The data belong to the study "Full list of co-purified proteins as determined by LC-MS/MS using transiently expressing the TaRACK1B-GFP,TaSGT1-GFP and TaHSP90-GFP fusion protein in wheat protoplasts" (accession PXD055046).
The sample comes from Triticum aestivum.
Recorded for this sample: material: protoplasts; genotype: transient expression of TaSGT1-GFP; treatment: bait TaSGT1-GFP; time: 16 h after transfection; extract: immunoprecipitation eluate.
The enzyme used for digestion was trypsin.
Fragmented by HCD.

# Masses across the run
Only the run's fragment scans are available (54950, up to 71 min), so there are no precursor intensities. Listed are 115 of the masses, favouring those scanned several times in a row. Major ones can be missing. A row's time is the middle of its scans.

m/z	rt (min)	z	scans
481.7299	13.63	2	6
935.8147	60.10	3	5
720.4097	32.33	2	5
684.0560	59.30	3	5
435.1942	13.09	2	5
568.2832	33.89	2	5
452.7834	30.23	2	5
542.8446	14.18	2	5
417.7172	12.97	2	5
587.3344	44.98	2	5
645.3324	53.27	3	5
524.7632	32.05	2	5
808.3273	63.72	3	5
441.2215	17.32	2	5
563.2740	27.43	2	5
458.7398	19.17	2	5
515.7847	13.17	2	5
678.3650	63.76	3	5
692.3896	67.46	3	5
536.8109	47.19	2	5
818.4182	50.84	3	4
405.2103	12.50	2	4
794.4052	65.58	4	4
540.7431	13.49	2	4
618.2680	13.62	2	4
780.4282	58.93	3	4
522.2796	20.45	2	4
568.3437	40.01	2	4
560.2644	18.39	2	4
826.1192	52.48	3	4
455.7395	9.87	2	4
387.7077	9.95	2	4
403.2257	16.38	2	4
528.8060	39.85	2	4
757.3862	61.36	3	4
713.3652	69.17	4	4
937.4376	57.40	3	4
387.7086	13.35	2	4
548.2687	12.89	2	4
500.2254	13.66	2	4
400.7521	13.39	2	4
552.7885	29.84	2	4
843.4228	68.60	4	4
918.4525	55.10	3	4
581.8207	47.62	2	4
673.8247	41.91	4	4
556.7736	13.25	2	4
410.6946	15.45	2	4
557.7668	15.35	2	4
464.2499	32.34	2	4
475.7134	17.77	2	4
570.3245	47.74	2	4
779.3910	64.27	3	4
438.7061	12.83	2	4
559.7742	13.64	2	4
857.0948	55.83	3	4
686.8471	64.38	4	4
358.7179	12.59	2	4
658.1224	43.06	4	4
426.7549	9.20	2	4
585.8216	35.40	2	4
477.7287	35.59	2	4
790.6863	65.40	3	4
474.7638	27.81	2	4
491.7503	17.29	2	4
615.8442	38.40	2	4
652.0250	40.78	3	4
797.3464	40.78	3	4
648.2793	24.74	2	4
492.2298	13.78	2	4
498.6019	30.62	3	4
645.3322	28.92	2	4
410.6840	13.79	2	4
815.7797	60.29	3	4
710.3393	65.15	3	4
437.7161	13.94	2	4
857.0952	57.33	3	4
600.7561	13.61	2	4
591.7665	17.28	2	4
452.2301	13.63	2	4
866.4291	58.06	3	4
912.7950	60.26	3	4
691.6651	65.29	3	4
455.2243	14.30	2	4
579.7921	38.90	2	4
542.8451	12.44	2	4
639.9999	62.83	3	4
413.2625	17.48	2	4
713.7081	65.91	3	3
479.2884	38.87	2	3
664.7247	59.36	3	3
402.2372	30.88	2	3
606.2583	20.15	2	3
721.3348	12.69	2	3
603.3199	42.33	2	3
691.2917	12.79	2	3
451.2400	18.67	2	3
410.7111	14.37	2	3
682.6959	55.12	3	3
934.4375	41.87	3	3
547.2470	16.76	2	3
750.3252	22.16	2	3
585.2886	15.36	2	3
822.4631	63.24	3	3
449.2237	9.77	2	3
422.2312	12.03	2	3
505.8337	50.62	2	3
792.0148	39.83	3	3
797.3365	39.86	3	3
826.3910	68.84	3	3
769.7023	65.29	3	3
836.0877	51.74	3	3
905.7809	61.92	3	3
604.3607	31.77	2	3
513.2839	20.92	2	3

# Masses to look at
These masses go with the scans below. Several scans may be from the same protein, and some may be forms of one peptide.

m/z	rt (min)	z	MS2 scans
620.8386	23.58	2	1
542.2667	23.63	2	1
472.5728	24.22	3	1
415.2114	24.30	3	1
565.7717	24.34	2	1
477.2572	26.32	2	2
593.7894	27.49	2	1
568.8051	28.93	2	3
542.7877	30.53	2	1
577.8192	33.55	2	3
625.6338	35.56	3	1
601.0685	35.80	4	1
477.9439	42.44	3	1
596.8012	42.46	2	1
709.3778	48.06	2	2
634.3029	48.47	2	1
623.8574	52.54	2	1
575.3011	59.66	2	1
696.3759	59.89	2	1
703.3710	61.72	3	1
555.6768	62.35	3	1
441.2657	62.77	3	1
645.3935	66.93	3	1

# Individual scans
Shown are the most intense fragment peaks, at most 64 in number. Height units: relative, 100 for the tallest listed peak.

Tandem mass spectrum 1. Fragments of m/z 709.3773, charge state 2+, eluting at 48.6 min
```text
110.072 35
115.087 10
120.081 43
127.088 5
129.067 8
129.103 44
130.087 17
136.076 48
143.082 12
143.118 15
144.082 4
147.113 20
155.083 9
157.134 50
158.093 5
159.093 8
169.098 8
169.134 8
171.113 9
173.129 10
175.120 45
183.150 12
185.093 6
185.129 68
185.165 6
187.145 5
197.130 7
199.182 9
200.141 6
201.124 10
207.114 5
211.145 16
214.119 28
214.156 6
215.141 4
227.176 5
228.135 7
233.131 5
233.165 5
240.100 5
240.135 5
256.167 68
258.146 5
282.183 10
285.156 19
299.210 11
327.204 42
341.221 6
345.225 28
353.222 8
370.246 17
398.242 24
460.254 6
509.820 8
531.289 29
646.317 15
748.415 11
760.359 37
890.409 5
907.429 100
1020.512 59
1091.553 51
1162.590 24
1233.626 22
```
Fragment assignments: 175.120 = y1; 1020.512 = y9; 1091.553 = y10; 1162.590 = y11; 1233.626 = y12; 185.129 = b2; 256.167 = b3; 327.204 = b4; 398.242 = b5; 158.093 = y1-NH3; 157.134 = a2; 299.210 = a4; 370.246 = a5; 115.087 = int. AA-CO; 143.082 = int. AA; 169.098 = int. AP; 200.141 = int. KA; 214.119 = int. AAA; 240.135 = int. AAP; 285.156 = int. AAAA; 136.076 = imm. Y
Shortlist:
- LAAAAPKAEDAYAR, fair
From: Uncharacterized protein (A0A3B6I1M2), if the peptide is right

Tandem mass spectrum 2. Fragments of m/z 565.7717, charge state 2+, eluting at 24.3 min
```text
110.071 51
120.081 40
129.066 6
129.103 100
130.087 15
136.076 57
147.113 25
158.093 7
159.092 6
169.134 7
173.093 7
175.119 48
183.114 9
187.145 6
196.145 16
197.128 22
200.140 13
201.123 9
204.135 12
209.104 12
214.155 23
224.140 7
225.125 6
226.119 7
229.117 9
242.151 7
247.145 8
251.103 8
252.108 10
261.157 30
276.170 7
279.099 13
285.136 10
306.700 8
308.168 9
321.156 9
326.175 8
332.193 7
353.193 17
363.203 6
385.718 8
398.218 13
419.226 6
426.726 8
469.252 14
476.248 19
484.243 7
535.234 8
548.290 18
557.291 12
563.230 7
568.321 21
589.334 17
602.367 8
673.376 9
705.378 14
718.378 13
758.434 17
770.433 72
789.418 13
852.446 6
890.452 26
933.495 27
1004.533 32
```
Fragment assignments: 147.113 = y1; 204.135 = y2; 261.157 = y3; 398.218 = y4; 469.252 = y5; 568.321 = y6; 705.378 = y7; 353.193 = y7++; 852.446 = y8; 426.726 = y8++; 484.243 = y9++; 279.099 = b2; 563.230 = b4; 129.103 = y1-H2O; 130.087 = y1-NH3; 251.103 = a2; 535.234 = a4; 252.108 = int. HGG; 110.071 = imm. H; 120.081 = imm. F; 136.076 = imm. Y
Shortlist:
- YDFHVAHGGK, firm
From: Aminomethyltransferase (CFC21_025505, A0A9R1JBC1)

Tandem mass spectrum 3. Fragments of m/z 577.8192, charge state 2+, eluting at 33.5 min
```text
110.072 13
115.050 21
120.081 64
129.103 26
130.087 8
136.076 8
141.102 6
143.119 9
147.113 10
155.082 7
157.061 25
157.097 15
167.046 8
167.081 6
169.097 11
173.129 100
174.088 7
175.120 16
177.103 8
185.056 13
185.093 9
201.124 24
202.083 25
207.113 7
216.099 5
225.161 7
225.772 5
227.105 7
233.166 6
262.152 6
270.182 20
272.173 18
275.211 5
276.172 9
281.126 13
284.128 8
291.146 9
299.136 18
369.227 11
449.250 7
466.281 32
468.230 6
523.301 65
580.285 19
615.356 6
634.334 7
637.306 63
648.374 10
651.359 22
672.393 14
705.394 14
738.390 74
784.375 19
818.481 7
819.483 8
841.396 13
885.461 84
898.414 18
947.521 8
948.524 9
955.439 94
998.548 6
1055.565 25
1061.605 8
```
Fragment assignments: 175.120 = y1; 272.173 = y2; 369.227 = y3; 466.281 = y4; 523.301 = y5; 262.152 = y5++; 651.359 = y6; 738.390 = y7; 885.461 = y8; 998.548 = y9; 1055.565 = y10; 157.097 = b2; 270.182 = b3; 449.250 = y4-NH3; 634.334 = y6-NH3; 129.103 = a2; 155.082 = int. GP; 216.099 = int. SQ; 120.081 = imm. F
Shortlist:
- VGIFSQGPPPR, firm
From: Aminomethyltransferase (CFC21_025505, A0A9R1JBC1)
Probable second peptide in the scan: SNPSNPAIELGPEFKK, 3+, precursor 576.64. Ions: 147.113 = y1; 202.083 = b2; 275.211 = y2; 299.136 = b3; 648.374 = y5; 705.394 = y6; 818.481 = y7; 947.521 = y8

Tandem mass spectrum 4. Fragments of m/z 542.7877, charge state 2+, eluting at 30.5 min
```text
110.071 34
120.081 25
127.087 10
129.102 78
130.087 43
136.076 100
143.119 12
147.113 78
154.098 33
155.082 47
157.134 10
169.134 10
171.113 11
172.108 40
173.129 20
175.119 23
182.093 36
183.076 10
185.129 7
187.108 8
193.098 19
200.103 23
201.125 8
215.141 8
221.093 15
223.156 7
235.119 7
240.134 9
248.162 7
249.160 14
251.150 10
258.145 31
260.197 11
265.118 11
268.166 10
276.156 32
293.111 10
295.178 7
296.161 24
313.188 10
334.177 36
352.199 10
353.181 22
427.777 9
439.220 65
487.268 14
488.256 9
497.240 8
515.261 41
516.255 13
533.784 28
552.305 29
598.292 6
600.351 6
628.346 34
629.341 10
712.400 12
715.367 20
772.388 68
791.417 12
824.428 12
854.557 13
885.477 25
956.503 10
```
Fragment assignments: 147.113 = y1; 276.156 = y2; 439.220 = y3; 552.305 = y4; 715.367 = y5; 772.388 = y6; 885.477 = y7; 956.503 = y8; 200.103 = b2; 313.188 = b3; 129.102 = y1-H2O; 130.087 = y1-NH3; 258.145 = y2-H2O; 182.093 = b2-H2O; 183.076 = b2-NH3; 295.178 = b3-H2O; 296.161 = b3-NH3; 352.199 = b4-H2O; 353.181 = b4-NH3; 515.261 = b5-H2O; 628.346 = b6-H2O; 791.417 = b7-H2O; 172.108 = a2; 533.784 = parent-H2O++; 143.119 = int. LG-CO; 157.134 = int. AL-CO; 171.113 = int. LG; 185.129 = int. AL; 193.098 = int. GY-CO; 221.093 = int. GY; 265.118 = int. YE-CO; 293.111 = int. YE; 334.177 = int. LGY; 497.240 = int. GYIY; 136.076 = imm. Y
Shortlist:
- QALGYIYEK, firm
From: Large ribosomal subunit protein bL17c (CFC21_068475, A0A9R1KPS3)

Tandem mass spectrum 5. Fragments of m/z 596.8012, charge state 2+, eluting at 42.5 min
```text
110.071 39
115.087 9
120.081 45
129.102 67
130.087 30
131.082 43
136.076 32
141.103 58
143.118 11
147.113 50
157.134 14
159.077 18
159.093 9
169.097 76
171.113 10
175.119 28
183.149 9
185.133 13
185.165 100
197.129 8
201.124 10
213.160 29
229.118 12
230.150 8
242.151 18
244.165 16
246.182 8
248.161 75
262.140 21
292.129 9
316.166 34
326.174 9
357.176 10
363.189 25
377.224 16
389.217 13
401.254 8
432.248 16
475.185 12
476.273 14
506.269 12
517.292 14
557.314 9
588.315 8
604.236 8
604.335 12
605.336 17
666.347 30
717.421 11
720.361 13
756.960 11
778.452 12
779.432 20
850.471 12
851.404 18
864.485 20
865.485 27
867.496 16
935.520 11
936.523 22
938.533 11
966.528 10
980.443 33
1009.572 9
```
Fragment assignments: 147.113 = y1; 246.182 = y2; 377.224 = y3; 506.269 = y4; 605.336 = y5; 720.361 = y6; 851.404 = y7; 980.443 = y8; 213.160 = b2; 129.102 = y1-H2O; 130.087 = y1-NH3; 588.315 = y5-NH3; 185.165 = a2; 475.185 = int. VEMD
Shortlist:
- LVEMDVEMVK, firm
From: Chlororespiratory reduction 41 (LOC123061895, A0A3B6EIU8)
Probable second peptide in the scan: SAPAFIQLDTK, 2+, precursor 595.82. Ions: 159.077 = b2; 248.161 = y2; 363.189 = y3; 476.273 = y4; 604.335 = y5; 717.421 = y6; 864.485 = y7; 935.520 = y8

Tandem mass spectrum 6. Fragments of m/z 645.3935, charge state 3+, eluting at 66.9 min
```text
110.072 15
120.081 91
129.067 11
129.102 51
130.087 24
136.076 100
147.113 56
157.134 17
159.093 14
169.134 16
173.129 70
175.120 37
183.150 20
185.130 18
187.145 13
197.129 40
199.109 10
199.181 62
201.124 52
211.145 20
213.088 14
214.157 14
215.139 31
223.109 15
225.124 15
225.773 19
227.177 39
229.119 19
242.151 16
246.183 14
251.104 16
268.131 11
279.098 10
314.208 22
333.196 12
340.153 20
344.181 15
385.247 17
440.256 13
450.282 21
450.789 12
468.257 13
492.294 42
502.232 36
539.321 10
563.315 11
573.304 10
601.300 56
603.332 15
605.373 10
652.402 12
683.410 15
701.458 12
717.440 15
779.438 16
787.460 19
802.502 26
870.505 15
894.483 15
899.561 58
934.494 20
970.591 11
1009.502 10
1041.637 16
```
Fragment assignments: 147.113 = y1; 701.458 = y6; 802.502 = y7; 899.561 = y8; 450.282 = y8++; 970.591 = y9; 1041.637 = y10; 201.124 = b2; 314.208 = b3; 385.247 = b4; 683.410 = b7; 129.102 = y1-H2O; 130.087 = y1-NH3; 173.129 = a2; 539.321 = int. PTLQV; 652.402 = int. PTLQVL
Shortlist:
- SLLALQGPLAAPTLQVLTK, firm
From: Aminomethyltransferase (CFC21_025505, A0A9R1JBC1)

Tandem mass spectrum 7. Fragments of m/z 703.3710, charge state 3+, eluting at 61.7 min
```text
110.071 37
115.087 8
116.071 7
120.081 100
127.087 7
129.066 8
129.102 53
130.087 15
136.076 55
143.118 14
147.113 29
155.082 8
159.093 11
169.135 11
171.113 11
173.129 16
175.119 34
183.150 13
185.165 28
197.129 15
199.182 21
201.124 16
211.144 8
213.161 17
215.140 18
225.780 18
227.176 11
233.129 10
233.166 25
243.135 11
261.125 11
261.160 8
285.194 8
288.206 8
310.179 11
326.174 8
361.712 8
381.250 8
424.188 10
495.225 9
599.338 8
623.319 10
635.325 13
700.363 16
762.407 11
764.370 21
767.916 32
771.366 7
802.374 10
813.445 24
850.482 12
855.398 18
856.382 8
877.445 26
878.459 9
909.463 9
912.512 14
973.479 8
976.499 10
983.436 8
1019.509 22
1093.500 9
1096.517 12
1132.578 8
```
Fragment assignments: 175.119 = y1; 288.206 = y2; 635.325 = y5; 764.370 = y6; 877.445 = y7; 976.499 = y8; 599.338 = b5; 762.407 = b6; 1019.509 = b8; 1132.578 = b9; 700.363 = y6-CH4SO; 813.445 = y7-CH4SO; 912.512 = y8-CH4SO; 136.076 = imm. Y
Shortlist:
- KLEDLYEQIVLEM[Oxidation]AELR, good
From: WD40 repeat-containing protein SMU1 (CFC21_047139, A0A9R1K0L9)

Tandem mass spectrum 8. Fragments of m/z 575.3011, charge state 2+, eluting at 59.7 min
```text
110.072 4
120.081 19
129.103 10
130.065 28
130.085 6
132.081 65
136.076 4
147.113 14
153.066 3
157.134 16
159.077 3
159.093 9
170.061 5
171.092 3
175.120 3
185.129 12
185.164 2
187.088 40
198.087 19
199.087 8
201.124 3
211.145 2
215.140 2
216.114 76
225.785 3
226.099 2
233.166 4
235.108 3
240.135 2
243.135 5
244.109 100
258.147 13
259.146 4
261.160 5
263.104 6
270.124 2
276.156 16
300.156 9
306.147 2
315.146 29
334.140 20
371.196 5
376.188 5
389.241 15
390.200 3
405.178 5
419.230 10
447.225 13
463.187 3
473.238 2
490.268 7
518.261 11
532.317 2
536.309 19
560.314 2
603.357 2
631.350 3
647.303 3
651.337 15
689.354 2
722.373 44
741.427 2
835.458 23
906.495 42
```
Fragment assignments: 147.113 = y1; 276.156 = y2; 389.241 = y3; 536.309 = y4; 651.337 = y5; 722.373 = y6; 835.458 = y7; 906.495 = y8; 244.109 = b2; 315.146 = b3; 129.103 = y1-H2O; 130.085 = y1-NH3; 258.147 = y2-H2O; 226.099 = b2-H2O; 216.114 = a2; 157.134 = int. AI-CO; 185.129 = int. AI; 215.140 = int. LE-CO; 233.166 = int. FL-CO; 235.108 = int. DF-CO; 243.135 = int. LE; 261.160 = int. FL; 263.104 = int. DF; 300.156 = int. IAD; 334.140 = int. ADF; 371.196 = int. AIAD; 376.188 = int. DFL; 447.225 = int. IADF; 120.081 = imm. F; 159.093 = imm. W
Shortlist:
- GWAIADFLEK, firm
From: Chlororespiratory reduction 41 (LOC123061895, A0A3B6EIU8)

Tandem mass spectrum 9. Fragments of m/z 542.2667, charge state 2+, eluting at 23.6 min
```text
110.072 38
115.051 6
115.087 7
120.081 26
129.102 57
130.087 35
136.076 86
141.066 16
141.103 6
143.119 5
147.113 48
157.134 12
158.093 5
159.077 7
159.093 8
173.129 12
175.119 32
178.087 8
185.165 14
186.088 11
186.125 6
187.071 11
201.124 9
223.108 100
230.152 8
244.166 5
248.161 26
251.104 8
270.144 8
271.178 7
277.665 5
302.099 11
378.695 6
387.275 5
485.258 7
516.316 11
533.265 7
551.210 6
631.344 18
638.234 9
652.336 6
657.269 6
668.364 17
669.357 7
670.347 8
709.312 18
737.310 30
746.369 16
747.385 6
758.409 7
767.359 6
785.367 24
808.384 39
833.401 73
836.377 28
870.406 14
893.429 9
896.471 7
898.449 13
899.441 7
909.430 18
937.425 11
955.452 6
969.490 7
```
Fragment assignments: 147.113 = y1; 248.161 = y2; 785.367 = y7; 898.449 = y8; 969.490 = y9; 115.051 = b2; 186.088 = b3; 551.210 = b6; 737.310 = b8; 836.377 = b9; 937.425 = b10; 129.102 = y1-H2O; 130.087 = y1-NH3; 230.152 = y2-H2O; 767.359 = y7-H2O; 158.093 = a3; 709.312 = a8; 808.384 = a9; 909.430 = a10; 533.265 = parent-H2O++
Shortlist:
- GGAIDDSVVTK with a sodium ion in place of a proton (+21.982 Da); the site is not settled, good
From: Aminomethyltransferase (CFC21_025505, A0A9R1JBC1)

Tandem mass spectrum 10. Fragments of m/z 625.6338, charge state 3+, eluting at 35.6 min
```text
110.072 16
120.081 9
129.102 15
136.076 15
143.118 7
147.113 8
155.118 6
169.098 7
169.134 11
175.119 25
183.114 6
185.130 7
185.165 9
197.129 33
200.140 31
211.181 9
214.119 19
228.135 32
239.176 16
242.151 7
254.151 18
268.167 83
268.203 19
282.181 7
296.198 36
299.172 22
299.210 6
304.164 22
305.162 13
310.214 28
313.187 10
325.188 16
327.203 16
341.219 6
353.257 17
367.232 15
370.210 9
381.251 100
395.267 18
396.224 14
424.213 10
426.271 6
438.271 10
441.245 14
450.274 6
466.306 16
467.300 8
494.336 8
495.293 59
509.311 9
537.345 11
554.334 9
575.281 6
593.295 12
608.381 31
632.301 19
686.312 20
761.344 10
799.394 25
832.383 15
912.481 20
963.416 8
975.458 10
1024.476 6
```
Fragment assignments: 175.119 = y1; 304.164 = y2; 575.281 = y5; 632.301 = y6; 761.344 = y7; 832.383 = y8; 963.416 = y9; 686.312 = b6; 799.394 = b7; 912.481 = b8
Shortlist:
- AREEAEILMAEGGVDER, firm
From: Chlororespiratory reduction 41 (LOC123061895, A0A3B6EIU8)

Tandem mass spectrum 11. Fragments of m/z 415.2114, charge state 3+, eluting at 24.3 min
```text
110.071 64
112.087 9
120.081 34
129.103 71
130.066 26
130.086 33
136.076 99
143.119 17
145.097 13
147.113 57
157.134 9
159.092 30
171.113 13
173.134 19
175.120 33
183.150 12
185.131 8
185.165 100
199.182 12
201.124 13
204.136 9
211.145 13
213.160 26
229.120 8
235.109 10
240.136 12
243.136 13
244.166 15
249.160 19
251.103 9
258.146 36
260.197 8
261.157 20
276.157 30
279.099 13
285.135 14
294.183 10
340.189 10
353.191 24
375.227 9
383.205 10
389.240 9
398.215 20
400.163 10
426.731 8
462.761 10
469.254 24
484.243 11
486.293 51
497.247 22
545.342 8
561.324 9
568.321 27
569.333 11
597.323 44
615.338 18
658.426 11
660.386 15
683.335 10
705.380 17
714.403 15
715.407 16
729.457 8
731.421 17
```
Relative to scan 2, this peptide measures about 113.08 Da heavier. Recurring here: that scan's y3, y4, y5, y6, y7, y7++, y8++ and y9++.
Fragment assignments: 147.113 = y1; 204.136 = y2; 261.157 = y3; 398.215 = y4; 469.254 = y5; 568.321 = y6; 705.380 = y7; 353.191 = y7++; 426.731 = y8++; 484.243 = y9++; 129.103 = y1-H2O; 130.086 = y1-NH3; 249.160 = a2; 400.163 = int. DFH; 110.071 = imm. H; 120.081 = imm. F; 136.076 = imm. Y
Shortlist:
- LYDFHVAHGGK, firm
From: Aminomethyltransferase (CFC21_025505, A0A9R1JBC1)

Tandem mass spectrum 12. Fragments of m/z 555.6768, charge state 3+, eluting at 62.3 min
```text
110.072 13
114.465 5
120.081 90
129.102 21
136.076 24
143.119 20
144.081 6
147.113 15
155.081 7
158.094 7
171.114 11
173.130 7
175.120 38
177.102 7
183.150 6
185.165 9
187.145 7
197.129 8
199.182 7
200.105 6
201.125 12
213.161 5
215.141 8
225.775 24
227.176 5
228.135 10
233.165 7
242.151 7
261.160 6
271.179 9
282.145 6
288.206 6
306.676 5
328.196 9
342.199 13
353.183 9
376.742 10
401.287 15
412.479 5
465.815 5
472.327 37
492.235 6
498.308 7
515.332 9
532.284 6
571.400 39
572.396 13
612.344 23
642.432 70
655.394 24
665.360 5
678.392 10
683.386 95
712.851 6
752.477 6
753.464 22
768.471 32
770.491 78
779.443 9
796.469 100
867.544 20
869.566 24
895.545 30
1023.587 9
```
Fragment assignments: 175.120 = y1; 288.206 = y2; 401.287 = y3; 472.327 = y4; 571.400 = y5; 642.432 = y6; 770.491 = y7; 869.566 = y8; 498.308 = b4; 612.344 = b5; 306.676 = b5++; 683.386 = b6; 342.199 = b6++; 796.469 = b7; 895.545 = b8; 1023.587 = b9; 158.094 = y1-NH3; 271.179 = y2-NH3; 753.464 = y7-NH3; 120.081 = b2-NH3++; 665.360 = b6-H2O; 779.443 = b7-NH3; 655.394 = a6; 768.471 = a7; 867.544 = a8; 143.119 = int. AV-CO; 171.114 = int. AV; 185.165 = int. LV-CO; 199.182 = int. LL-CO; 200.105 = int. QA; 213.161 = int. LV; 227.176 = int. LL; 228.135 = int. VQ; 242.151 = int. AVA
Shortlist:
- VRLENALVQAVALLR, firm
From: Chloroplast inner envelope protein (LOC123122440, A0A3B5YVW2)

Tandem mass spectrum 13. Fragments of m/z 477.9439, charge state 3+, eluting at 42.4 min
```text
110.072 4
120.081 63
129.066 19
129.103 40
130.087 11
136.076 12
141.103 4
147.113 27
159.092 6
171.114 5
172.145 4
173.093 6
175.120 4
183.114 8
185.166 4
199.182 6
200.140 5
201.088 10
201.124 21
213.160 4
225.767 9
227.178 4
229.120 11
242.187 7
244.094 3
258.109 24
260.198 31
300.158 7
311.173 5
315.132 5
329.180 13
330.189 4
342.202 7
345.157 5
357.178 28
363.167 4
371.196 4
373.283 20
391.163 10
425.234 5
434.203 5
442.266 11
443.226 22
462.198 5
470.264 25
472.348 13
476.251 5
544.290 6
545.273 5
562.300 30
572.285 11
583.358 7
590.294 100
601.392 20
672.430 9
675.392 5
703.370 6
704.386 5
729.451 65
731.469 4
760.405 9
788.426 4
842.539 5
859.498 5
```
Fragment assignments: 147.113 = y1; 260.198 = y2; 373.283 = y3; 472.348 = y4; 601.392 = y5; 672.430 = y6; 729.451 = y7; 842.539 = y8; 200.140 = b2; 329.180 = b3; 443.226 = b5; 590.294 = b6; 703.370 = b7; 760.405 = b8; 129.103 = y1-H2O; 130.087 = y1-NH3; 242.187 = y2-H2O; 183.114 = b2-NH3; 311.173 = b3-H2O; 572.285 = b6-H2O; 172.145 = a2; 562.300 = a6; 129.066 = int. GA; 171.114 = int. LG; 173.093 = int. AE-CO; 185.166 = int. VI-CO; 199.182 = int. IL-CO; 201.088 = int. AE; 201.124 = int. EV-CO; 213.160 = int. VI; 227.178 = int. IL; 229.120 = int. EV; 244.094 = int. EGG; 258.109 = int. AEG; 300.158 = int. AEV; 315.132 = int. AEGG; 342.202 = int. EVI; 357.178 = int. GAEV; 391.163 = int. EGGF; 120.081 = imm. F
Shortlist:
- KAEGGFLGAEVILK, firm
From: Aminomethyltransferase (CFC21_025505, A0A9R1JBC1)

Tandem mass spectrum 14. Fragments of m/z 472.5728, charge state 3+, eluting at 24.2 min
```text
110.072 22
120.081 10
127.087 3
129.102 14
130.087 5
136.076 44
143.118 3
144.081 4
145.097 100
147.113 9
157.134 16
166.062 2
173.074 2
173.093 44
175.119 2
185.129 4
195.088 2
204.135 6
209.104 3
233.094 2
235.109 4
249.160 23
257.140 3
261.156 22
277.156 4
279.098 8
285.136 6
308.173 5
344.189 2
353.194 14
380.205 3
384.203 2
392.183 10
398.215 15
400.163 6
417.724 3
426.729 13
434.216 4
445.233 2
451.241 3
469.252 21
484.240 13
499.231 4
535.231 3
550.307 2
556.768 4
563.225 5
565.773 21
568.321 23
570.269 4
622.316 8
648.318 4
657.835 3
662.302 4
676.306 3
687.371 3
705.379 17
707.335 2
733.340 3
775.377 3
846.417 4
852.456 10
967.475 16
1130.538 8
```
Against scan 11, this peptide measures about 172.08 Da heavier. Shared peaks include that scan's y3, y4, y5, y6, y7, y7++, y8++ and y9++.
Fragment assignments: 147.113 = y1; 204.135 = y2; 261.156 = y3; 398.215 = y4; 469.252 = y5; 568.321 = y6; 705.379 = y7; 353.194 = y7++; 852.456 = y8; 426.729 = y8++; 967.475 = y9; 484.240 = y9++; 1130.538 = y10; 565.773 = y10++; 622.316 = y11++; 657.835 = y12++; 173.093 = b2; 129.102 = y1-H2O; 130.087 = y1-NH3; 380.205 = y4-H2O; 556.768 = y10-H2O++; 145.097 = a2; 157.134 = int. AL-CO; 185.129 = int. AL; 195.088 = int. HG; 209.104 = int. AH; 249.160 = int. LY-CO; 257.140 = int. FH-CO; 277.156 = int. LY; 279.098 = int. YD; 285.136 = int. FH; 308.173 = int. HVA; 384.203 = int. FHV; 392.183 = int. LYD; 400.163 = int. DFH; 445.233 = int. HVAH; 499.231 = int. DFHV; 563.225 = int. YDFH; 110.072 = imm. H; 120.081 = imm. F; 136.076 = imm. Y
Shortlist:
- TALYDFHVAHGGK, firm
From: Aminomethyltransferase (CFC21_025505, A0A9R1JBC1)

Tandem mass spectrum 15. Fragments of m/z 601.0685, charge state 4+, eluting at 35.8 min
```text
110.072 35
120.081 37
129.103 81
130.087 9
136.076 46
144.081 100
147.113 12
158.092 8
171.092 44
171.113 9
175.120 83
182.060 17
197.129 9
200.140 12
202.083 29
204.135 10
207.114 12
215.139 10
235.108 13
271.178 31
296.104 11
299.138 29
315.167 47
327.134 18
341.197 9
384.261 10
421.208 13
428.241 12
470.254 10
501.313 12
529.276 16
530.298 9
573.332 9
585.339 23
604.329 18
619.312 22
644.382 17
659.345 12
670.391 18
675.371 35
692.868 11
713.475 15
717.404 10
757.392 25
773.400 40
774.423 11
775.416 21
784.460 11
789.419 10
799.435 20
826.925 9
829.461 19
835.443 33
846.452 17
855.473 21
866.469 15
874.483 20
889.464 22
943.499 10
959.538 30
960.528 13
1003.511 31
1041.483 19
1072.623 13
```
Fragment assignments: 147.113 = y1; 204.135 = y2; 341.197 = y3; 529.276 = y5; 692.868 = y12++; 757.392 = y13++; 835.443 = y15++; 421.208 = b3; 619.312 = b5; 789.419 = b7; 799.435 = b14++; 129.103 = y1-H2O; 130.087 = y1-NH3; 826.925 = y15-NH3++; 110.072 = imm. H; 120.081 = imm. F; 136.076 = imm. Y
Shortlist:
- KYEPTIGVEVRPLDFQTSHGK, firm
From: GTP-binding nuclear protein (A0A3B6SNM6)

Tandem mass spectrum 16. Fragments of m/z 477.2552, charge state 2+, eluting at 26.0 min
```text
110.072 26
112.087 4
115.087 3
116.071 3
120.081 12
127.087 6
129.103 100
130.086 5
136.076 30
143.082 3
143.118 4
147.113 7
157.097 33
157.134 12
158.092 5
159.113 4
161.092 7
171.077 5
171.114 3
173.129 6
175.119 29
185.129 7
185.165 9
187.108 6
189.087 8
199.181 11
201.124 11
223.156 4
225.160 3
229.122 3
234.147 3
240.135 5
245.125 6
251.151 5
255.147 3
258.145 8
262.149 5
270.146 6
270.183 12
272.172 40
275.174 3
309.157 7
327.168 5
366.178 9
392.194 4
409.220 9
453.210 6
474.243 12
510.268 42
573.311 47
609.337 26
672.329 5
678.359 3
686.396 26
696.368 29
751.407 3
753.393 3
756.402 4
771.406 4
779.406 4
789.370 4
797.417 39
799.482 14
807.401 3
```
Fragment assignments: 175.119 = y1; 262.149 = y2; 409.220 = y3; 510.268 = y4; 609.337 = y5; 696.368 = y6; 797.417 = y7; 157.097 = b2; 258.145 = b3; 158.092 = y1-NH3; 245.125 = y2-NH3; 392.194 = y3-NH3; 678.359 = y6-H2O; 240.135 = b3-H2O; 327.168 = b4-H2O; 129.103 = a2; 159.113 = int. SV-CO; 161.092 = int. TS-CO; 171.077 = int. TS-H2O; 173.129 = int. VT-CO; 187.108 = int. SV; 189.087 = int. TS; 201.124 = int. VT; 112.087 = imm. R-NH3; 120.081 = imm. F
Shortlist:
- GVTSVTFSR, firm
From: WD40 repeat-containing protein SMU1 (CFC21_047139, A0A9R1K0L9)

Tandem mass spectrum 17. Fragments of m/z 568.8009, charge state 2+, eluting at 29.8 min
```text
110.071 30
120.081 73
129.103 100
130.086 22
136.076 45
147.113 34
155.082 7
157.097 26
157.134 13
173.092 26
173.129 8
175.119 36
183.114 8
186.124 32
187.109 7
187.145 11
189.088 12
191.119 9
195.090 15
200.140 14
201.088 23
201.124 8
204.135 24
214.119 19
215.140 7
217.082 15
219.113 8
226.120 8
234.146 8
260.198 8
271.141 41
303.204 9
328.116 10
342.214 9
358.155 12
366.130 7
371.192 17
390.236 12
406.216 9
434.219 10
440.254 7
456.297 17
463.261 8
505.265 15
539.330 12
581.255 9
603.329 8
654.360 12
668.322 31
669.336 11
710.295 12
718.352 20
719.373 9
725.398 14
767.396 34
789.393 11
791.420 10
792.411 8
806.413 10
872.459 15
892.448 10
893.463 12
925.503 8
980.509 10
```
Fragment assignments: 147.113 = y1; 204.135 = y2; 303.204 = y3; 390.236 = y4; 505.265 = y5; 668.322 = y6; 767.396 = y7; 980.509 = y9; 157.097 = b2; 271.141 = b3; 130.086 = y1-NH3; 186.124 = y2-H2O; 187.109 = y2-NH3; 129.103 = a2; 366.130 = int. YDS; 136.076 = imm. Y
Shortlist:
- GVNVVYDSVGK, firm
From: Probable quinone oxidoreductase (CFC21_059688, A0A9R1GS50)

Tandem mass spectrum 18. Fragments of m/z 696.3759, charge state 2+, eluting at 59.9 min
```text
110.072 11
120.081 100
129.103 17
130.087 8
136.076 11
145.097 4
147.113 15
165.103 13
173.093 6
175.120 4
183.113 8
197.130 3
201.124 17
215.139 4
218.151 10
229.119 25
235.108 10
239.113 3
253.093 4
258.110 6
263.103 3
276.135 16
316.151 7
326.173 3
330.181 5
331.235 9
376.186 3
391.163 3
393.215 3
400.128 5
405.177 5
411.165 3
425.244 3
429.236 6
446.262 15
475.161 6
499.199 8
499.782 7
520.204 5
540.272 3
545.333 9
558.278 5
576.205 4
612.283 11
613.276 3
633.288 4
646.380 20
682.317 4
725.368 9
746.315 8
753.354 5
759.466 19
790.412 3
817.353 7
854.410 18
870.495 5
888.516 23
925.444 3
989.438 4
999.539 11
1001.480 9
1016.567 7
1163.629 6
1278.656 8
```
Fragment assignments: 147.113 = y1; 218.151 = y2; 331.235 = y3; 446.262 = y4; 545.333 = y5; 646.380 = y6; 759.466 = y7; 888.516 = y8; 1016.567 = y9; 1163.629 = y10; 1278.656 = y11; 229.119 = b2; 376.186 = b3; 633.288 = b5; 129.103 = y1-H2O; 130.087 = y1-NH3; 429.236 = y4-NH3; 870.495 = y8-H2O; 999.539 = y9-NH3; 499.782 = y9-H2O++; 201.124 = a2; 197.130 = int. LT-H2O; 215.139 = int. LT; 235.108 = int. DF-CO; 258.110 = int. QE; 263.103 = int. DF; 276.135 = int. FQ; 316.151 = int. TVD; 391.163 = int. DFQ; 405.177 = int. FQE; 520.204 = int. DFQE; 120.081 = imm. F
Shortlist:
- IDFQELTVDLAK, firm
From: Uncharacterized protein (A0A3B6LZC2)

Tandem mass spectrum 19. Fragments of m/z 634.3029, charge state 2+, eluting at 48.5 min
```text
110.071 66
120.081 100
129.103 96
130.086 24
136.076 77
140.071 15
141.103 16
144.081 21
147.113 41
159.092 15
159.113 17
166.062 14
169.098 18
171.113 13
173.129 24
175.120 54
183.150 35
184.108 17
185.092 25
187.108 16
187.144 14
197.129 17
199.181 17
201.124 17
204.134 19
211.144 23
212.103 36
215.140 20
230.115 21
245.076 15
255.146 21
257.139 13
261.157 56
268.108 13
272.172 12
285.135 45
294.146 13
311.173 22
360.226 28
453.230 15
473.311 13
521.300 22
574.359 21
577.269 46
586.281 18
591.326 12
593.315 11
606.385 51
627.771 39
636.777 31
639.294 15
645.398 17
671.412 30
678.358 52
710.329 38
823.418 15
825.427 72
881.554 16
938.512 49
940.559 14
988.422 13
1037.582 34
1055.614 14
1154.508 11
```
Fragment assignments: 175.120 = y1; 453.230 = y3; 639.294 = y5; 710.329 = y6; 823.418 = y7; 1154.508 = y10; 201.124 = b2; 173.129 = a2; 120.081 = imm. F
Shortlist:
- LSDEIAADMFR, firm
From: Chloroplast inner envelope protein (LOC123122440, A0A3B5YVW2)
Probable second peptide in the scan: QTVLFSATFPR, 2+, precursor 633.84. Ions: 230.115 = b2; 272.172 = y2; 591.326 = y5; 678.358 = y6; 825.427 = y7; 938.512 = y8; 1037.582 = y9

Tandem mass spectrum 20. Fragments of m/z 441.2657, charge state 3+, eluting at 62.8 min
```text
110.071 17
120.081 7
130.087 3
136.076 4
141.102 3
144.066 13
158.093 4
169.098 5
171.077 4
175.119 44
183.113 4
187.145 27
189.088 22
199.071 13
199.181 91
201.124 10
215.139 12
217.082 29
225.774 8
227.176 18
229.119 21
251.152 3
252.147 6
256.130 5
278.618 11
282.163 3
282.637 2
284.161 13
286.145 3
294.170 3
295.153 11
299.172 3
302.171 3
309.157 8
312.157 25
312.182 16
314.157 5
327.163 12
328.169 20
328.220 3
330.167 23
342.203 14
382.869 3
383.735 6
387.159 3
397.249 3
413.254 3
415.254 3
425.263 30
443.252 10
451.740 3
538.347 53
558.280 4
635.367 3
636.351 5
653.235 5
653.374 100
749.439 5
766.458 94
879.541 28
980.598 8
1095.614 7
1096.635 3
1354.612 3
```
Fragment assignments: 175.119 = y1; 312.182 = y2; 425.263 = y3; 538.347 = y4; 653.374 = y5; 766.458 = y6; 383.735 = y6++; 879.541 = y7; 980.598 = y8; 1095.614 = y9; 227.176 = b2; 342.203 = b3; 443.252 = b4; 158.093 = y1-NH3; 294.170 = y2-H2O; 295.153 = y2-NH3; 635.367 = y5-H2O; 636.351 = y5-NH3; 749.439 = y6-NH3; 199.181 = a2; 415.254 = a4; 187.145 = int. TL-CO; 189.088 = int. DT-CO; 199.071 = int. DT-H2O; 201.124 = int. LD-CO; 215.139 = int. TL; 217.082 = int. DT; 229.119 = int. LD; 251.152 = int. IH; 312.157 = int. LDT-H2O; 330.167 = int. LDT; 110.071 = imm. H
Shortlist:
- LLDTLLDLIHR, firm
From: Cullin family profile domain-containing protein (CFC21_093677, A0A9R1LLF0)

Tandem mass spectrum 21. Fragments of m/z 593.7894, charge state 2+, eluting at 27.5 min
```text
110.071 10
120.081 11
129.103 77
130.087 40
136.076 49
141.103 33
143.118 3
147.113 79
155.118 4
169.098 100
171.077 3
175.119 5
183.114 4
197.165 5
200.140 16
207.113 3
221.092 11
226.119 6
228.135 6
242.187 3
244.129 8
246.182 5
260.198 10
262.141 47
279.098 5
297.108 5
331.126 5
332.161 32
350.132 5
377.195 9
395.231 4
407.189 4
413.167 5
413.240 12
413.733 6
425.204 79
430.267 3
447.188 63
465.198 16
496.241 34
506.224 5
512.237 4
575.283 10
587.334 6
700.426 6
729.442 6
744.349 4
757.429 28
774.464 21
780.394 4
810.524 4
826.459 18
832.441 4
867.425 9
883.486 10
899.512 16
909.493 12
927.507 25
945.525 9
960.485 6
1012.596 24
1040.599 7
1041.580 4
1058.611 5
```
Fragment assignments: 147.113 = y1; 780.394 = y7; 867.425 = y8; 221.092 = b2; 407.189 = b4; 129.103 = y1-H2O; 130.087 = y1-NH3; 425.204 = y8-H2O++; 226.119 = int. GVS-H2O; 244.129 = int. GVS; 120.081 = imm. F; 136.076 = imm. Y
Shortlist:
- YGVSTQDAAFK, good
From: Chloroplast inner envelope protein (LOC123122440, A0A3B5YVW2)

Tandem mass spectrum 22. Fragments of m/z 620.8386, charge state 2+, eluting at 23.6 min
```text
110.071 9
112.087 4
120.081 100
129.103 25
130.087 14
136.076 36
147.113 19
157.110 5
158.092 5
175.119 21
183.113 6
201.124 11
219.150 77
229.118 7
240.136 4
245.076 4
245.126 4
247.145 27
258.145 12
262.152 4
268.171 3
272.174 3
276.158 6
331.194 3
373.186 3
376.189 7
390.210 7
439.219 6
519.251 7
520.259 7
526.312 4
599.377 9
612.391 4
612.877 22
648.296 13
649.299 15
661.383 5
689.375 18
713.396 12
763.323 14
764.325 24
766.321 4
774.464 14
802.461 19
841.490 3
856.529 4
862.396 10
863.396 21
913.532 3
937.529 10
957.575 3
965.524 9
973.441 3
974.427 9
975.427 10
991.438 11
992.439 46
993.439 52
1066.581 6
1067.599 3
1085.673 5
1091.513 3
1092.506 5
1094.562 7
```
Against scan 4, the neutral mass is about 156.10 Da heavier. The peaks in common include that scan's y1, y2 and y3.
Fragment assignments: 147.113 = y1; 276.158 = y2; 439.219 = y3; 526.312 = b5; 689.375 = b6; 802.461 = b7; 965.524 = b8; 1094.562 = b9; 129.103 = y1-H2O; 130.087 = y1-NH3; 258.145 = y2-H2O; 661.383 = a6; 774.464 = a7; 937.529 = a8; 112.087 = imm. R-NH3; 136.076 = imm. Y
Shortlist:
- RQALGYIYEK, firm
From: Large ribosomal subunit protein bL17c (CFC21_068475, A0A9R1KPS3)
Probable second peptide in the scan: FVEVDEEQSR, 2+, precursor 619.29. Ions: 175.119 = y1; 247.145 = b2; 262.152 = y2; 376.189 = b3; 390.210 = y3; 519.251 = y4; 648.296 = y5; 763.323 = y6; 862.396 = y7; 991.438 = y8

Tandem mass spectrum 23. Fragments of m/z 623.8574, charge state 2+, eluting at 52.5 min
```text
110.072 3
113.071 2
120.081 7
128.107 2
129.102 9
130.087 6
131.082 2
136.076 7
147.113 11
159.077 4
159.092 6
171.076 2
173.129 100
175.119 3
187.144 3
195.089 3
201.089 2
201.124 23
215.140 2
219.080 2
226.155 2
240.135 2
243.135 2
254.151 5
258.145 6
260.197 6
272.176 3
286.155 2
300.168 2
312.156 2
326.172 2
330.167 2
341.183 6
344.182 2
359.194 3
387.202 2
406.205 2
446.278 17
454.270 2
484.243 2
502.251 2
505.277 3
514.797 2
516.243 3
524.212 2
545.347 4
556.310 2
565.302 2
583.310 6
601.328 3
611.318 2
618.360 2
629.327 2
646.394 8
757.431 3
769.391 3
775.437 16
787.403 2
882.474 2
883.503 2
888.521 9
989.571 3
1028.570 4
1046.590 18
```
Fragment assignments: 147.113 = y1; 260.197 = y2; 446.278 = y3; 545.347 = y4; 646.394 = y5; 775.437 = y6; 888.521 = y7; 989.571 = y8; 1046.590 = y9; 201.124 = b2; 258.145 = b3; 359.194 = b4; 129.102 = y1-H2O; 130.087 = y1-NH3; 757.431 = y6-H2O; 514.797 = y9-H2O++; 240.135 = b3-H2O; 341.183 = b4-H2O; 454.270 = b5-H2O; 583.310 = b6-H2O; 173.129 = a2; 131.082 = int. GT-CO; 159.077 = int. GT; 187.144 = int. TI-CO; 215.140 = int. TI; 243.135 = int. IE; 286.155 = int. VW; 312.156 = int. ETV-H2O; 326.172 = int. TIE-H2O; 330.167 = int. ETV; 344.182 = int. TIE; 387.202 = int. TVW; 159.092 = imm. W
Shortlist:
- SLGTIETVWLK, firm
From: Uncharacterized protein (A0A3B6LZC2)

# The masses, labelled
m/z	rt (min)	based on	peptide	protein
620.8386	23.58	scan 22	RQALGYIYEK	Large ribosomal subunit protein bL17c (A0A9R1KPS3)
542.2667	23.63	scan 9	GGAIDDSVVTK plus a sodium ion in place of a proton (+21.982 Da), site not determined	Aminomethyltransferase (A0A9R1JBC1)
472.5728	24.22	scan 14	TALYDFHVAHGGK	Aminomethyltransferase (A0A9R1JBC1)
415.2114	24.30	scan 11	LYDFHVAHGGK	Aminomethyltransferase (A0A9R1JBC1)
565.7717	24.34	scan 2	YDFHVAHGGK	Aminomethyltransferase (A0A9R1JBC1)
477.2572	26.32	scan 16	GVTSVTFSR	WD40 repeat-containing protein SMU1 (A0A9R1K0L9)
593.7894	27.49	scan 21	YGVSTQDAAFK	Chloroplast inner envelope protein (A0A3B5YVW2)
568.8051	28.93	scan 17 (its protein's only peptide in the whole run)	GVNVVYDSVGK	Probable quinone oxidoreductase (A0A9R1GS50) (rests on one peptide)
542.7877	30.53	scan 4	QALGYIYEK	Large ribosomal subunit protein bL17c (A0A9R1KPS3)
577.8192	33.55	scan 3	VGIFSQGPPPR	Aminomethyltransferase (A0A9R1JBC1)
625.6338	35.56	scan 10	AREEAEILMAEGGVDER	Chlororespiratory reduction 41 (A0A3B6EIU8)
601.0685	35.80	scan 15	KYEPTIGVEVRPLDFQTSHGK	GTP-binding nuclear protein (A0A3B6SNM6)
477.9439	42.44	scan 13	KAEGGFLGAEVILK	Aminomethyltransferase (A0A9R1JBC1)
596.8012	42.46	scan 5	LVEMDVEMVK	Chlororespiratory reduction 41 (A0A3B6EIU8)
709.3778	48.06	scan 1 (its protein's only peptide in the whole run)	LAAAAPKAEDAYAR (uncertain)	Uncharacterized protein (A0A3B6I1M2), if the peptide is right (rests on one peptide)
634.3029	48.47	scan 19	LSDEIAADMFR	Chloroplast inner envelope protein (A0A3B5YVW2)
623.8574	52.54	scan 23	SLGTIETVWLK	Uncharacterized protein (A0A3B6LZC2)
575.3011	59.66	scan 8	GWAIADFLEK	Chlororespiratory reduction 41 (A0A3B6EIU8)
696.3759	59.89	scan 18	IDFQELTVDLAK	Uncharacterized protein (A0A3B6LZC2)
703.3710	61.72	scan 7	KLEDLYEQIVLEM[Oxidation]AELR	WD40 repeat-containing protein SMU1 (A0A9R1K0L9)
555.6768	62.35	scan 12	VRLENALVQAVALLR	Chloroplast inner envelope protein (A0A3B5YVW2)
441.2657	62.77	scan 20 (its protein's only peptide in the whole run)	LLDTLLDLIHR	Cullin family profile domain-containing protein (A0A9R1LLF0) (rests on one peptide)
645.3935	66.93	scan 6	SLLALQGPLAAPTLQVLTK	Aminomethyltransferase (A0A9R1JBC1)

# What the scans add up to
- Scans 2, 3, 6, 9, 11, 13 and 14: 7 peptides of Aminomethyltransferase (CFC21_025505, A0A9R1JBC1). These scans cover residues 46-58, 134-144, 189-207, 309-322 and 333-343 of its 415 residues.
- Scans 4 and 22: 2 peptides of Large ribosomal subunit protein bL17c (CFC21_068475, A0A9R1KPS3). These scans cover residues 171-180 of its 223 residues.
- Scans 5, 8 and 10: 3 peptides of Chlororespiratory reduction 41 (LOC123061895, A0A3B6EIU8). These scans cover residues 132-141, 168-184 and 195-204 of its 233 residues.
- Scans 7 and 16: 2 peptides of WD40 repeat-containing protein SMU1 (CFC21_047139, A0A9R1K0L9). These scans cover residues 77-93 and 313-321 of its 517 residues.
- Scans 12, 19 and 21: 3 peptides of Chloroplast inner envelope protein (LOC123122440, A0A3B5YVW2). These scans cover residues 183-193, 340-350 and 923-937 of its 1028 residues.
- Scans 18 and 23: 2 peptides of Uncharacterized protein (A0A3B6LZC2). These scans cover residues 90-101 and 213-223 of its 302 residues.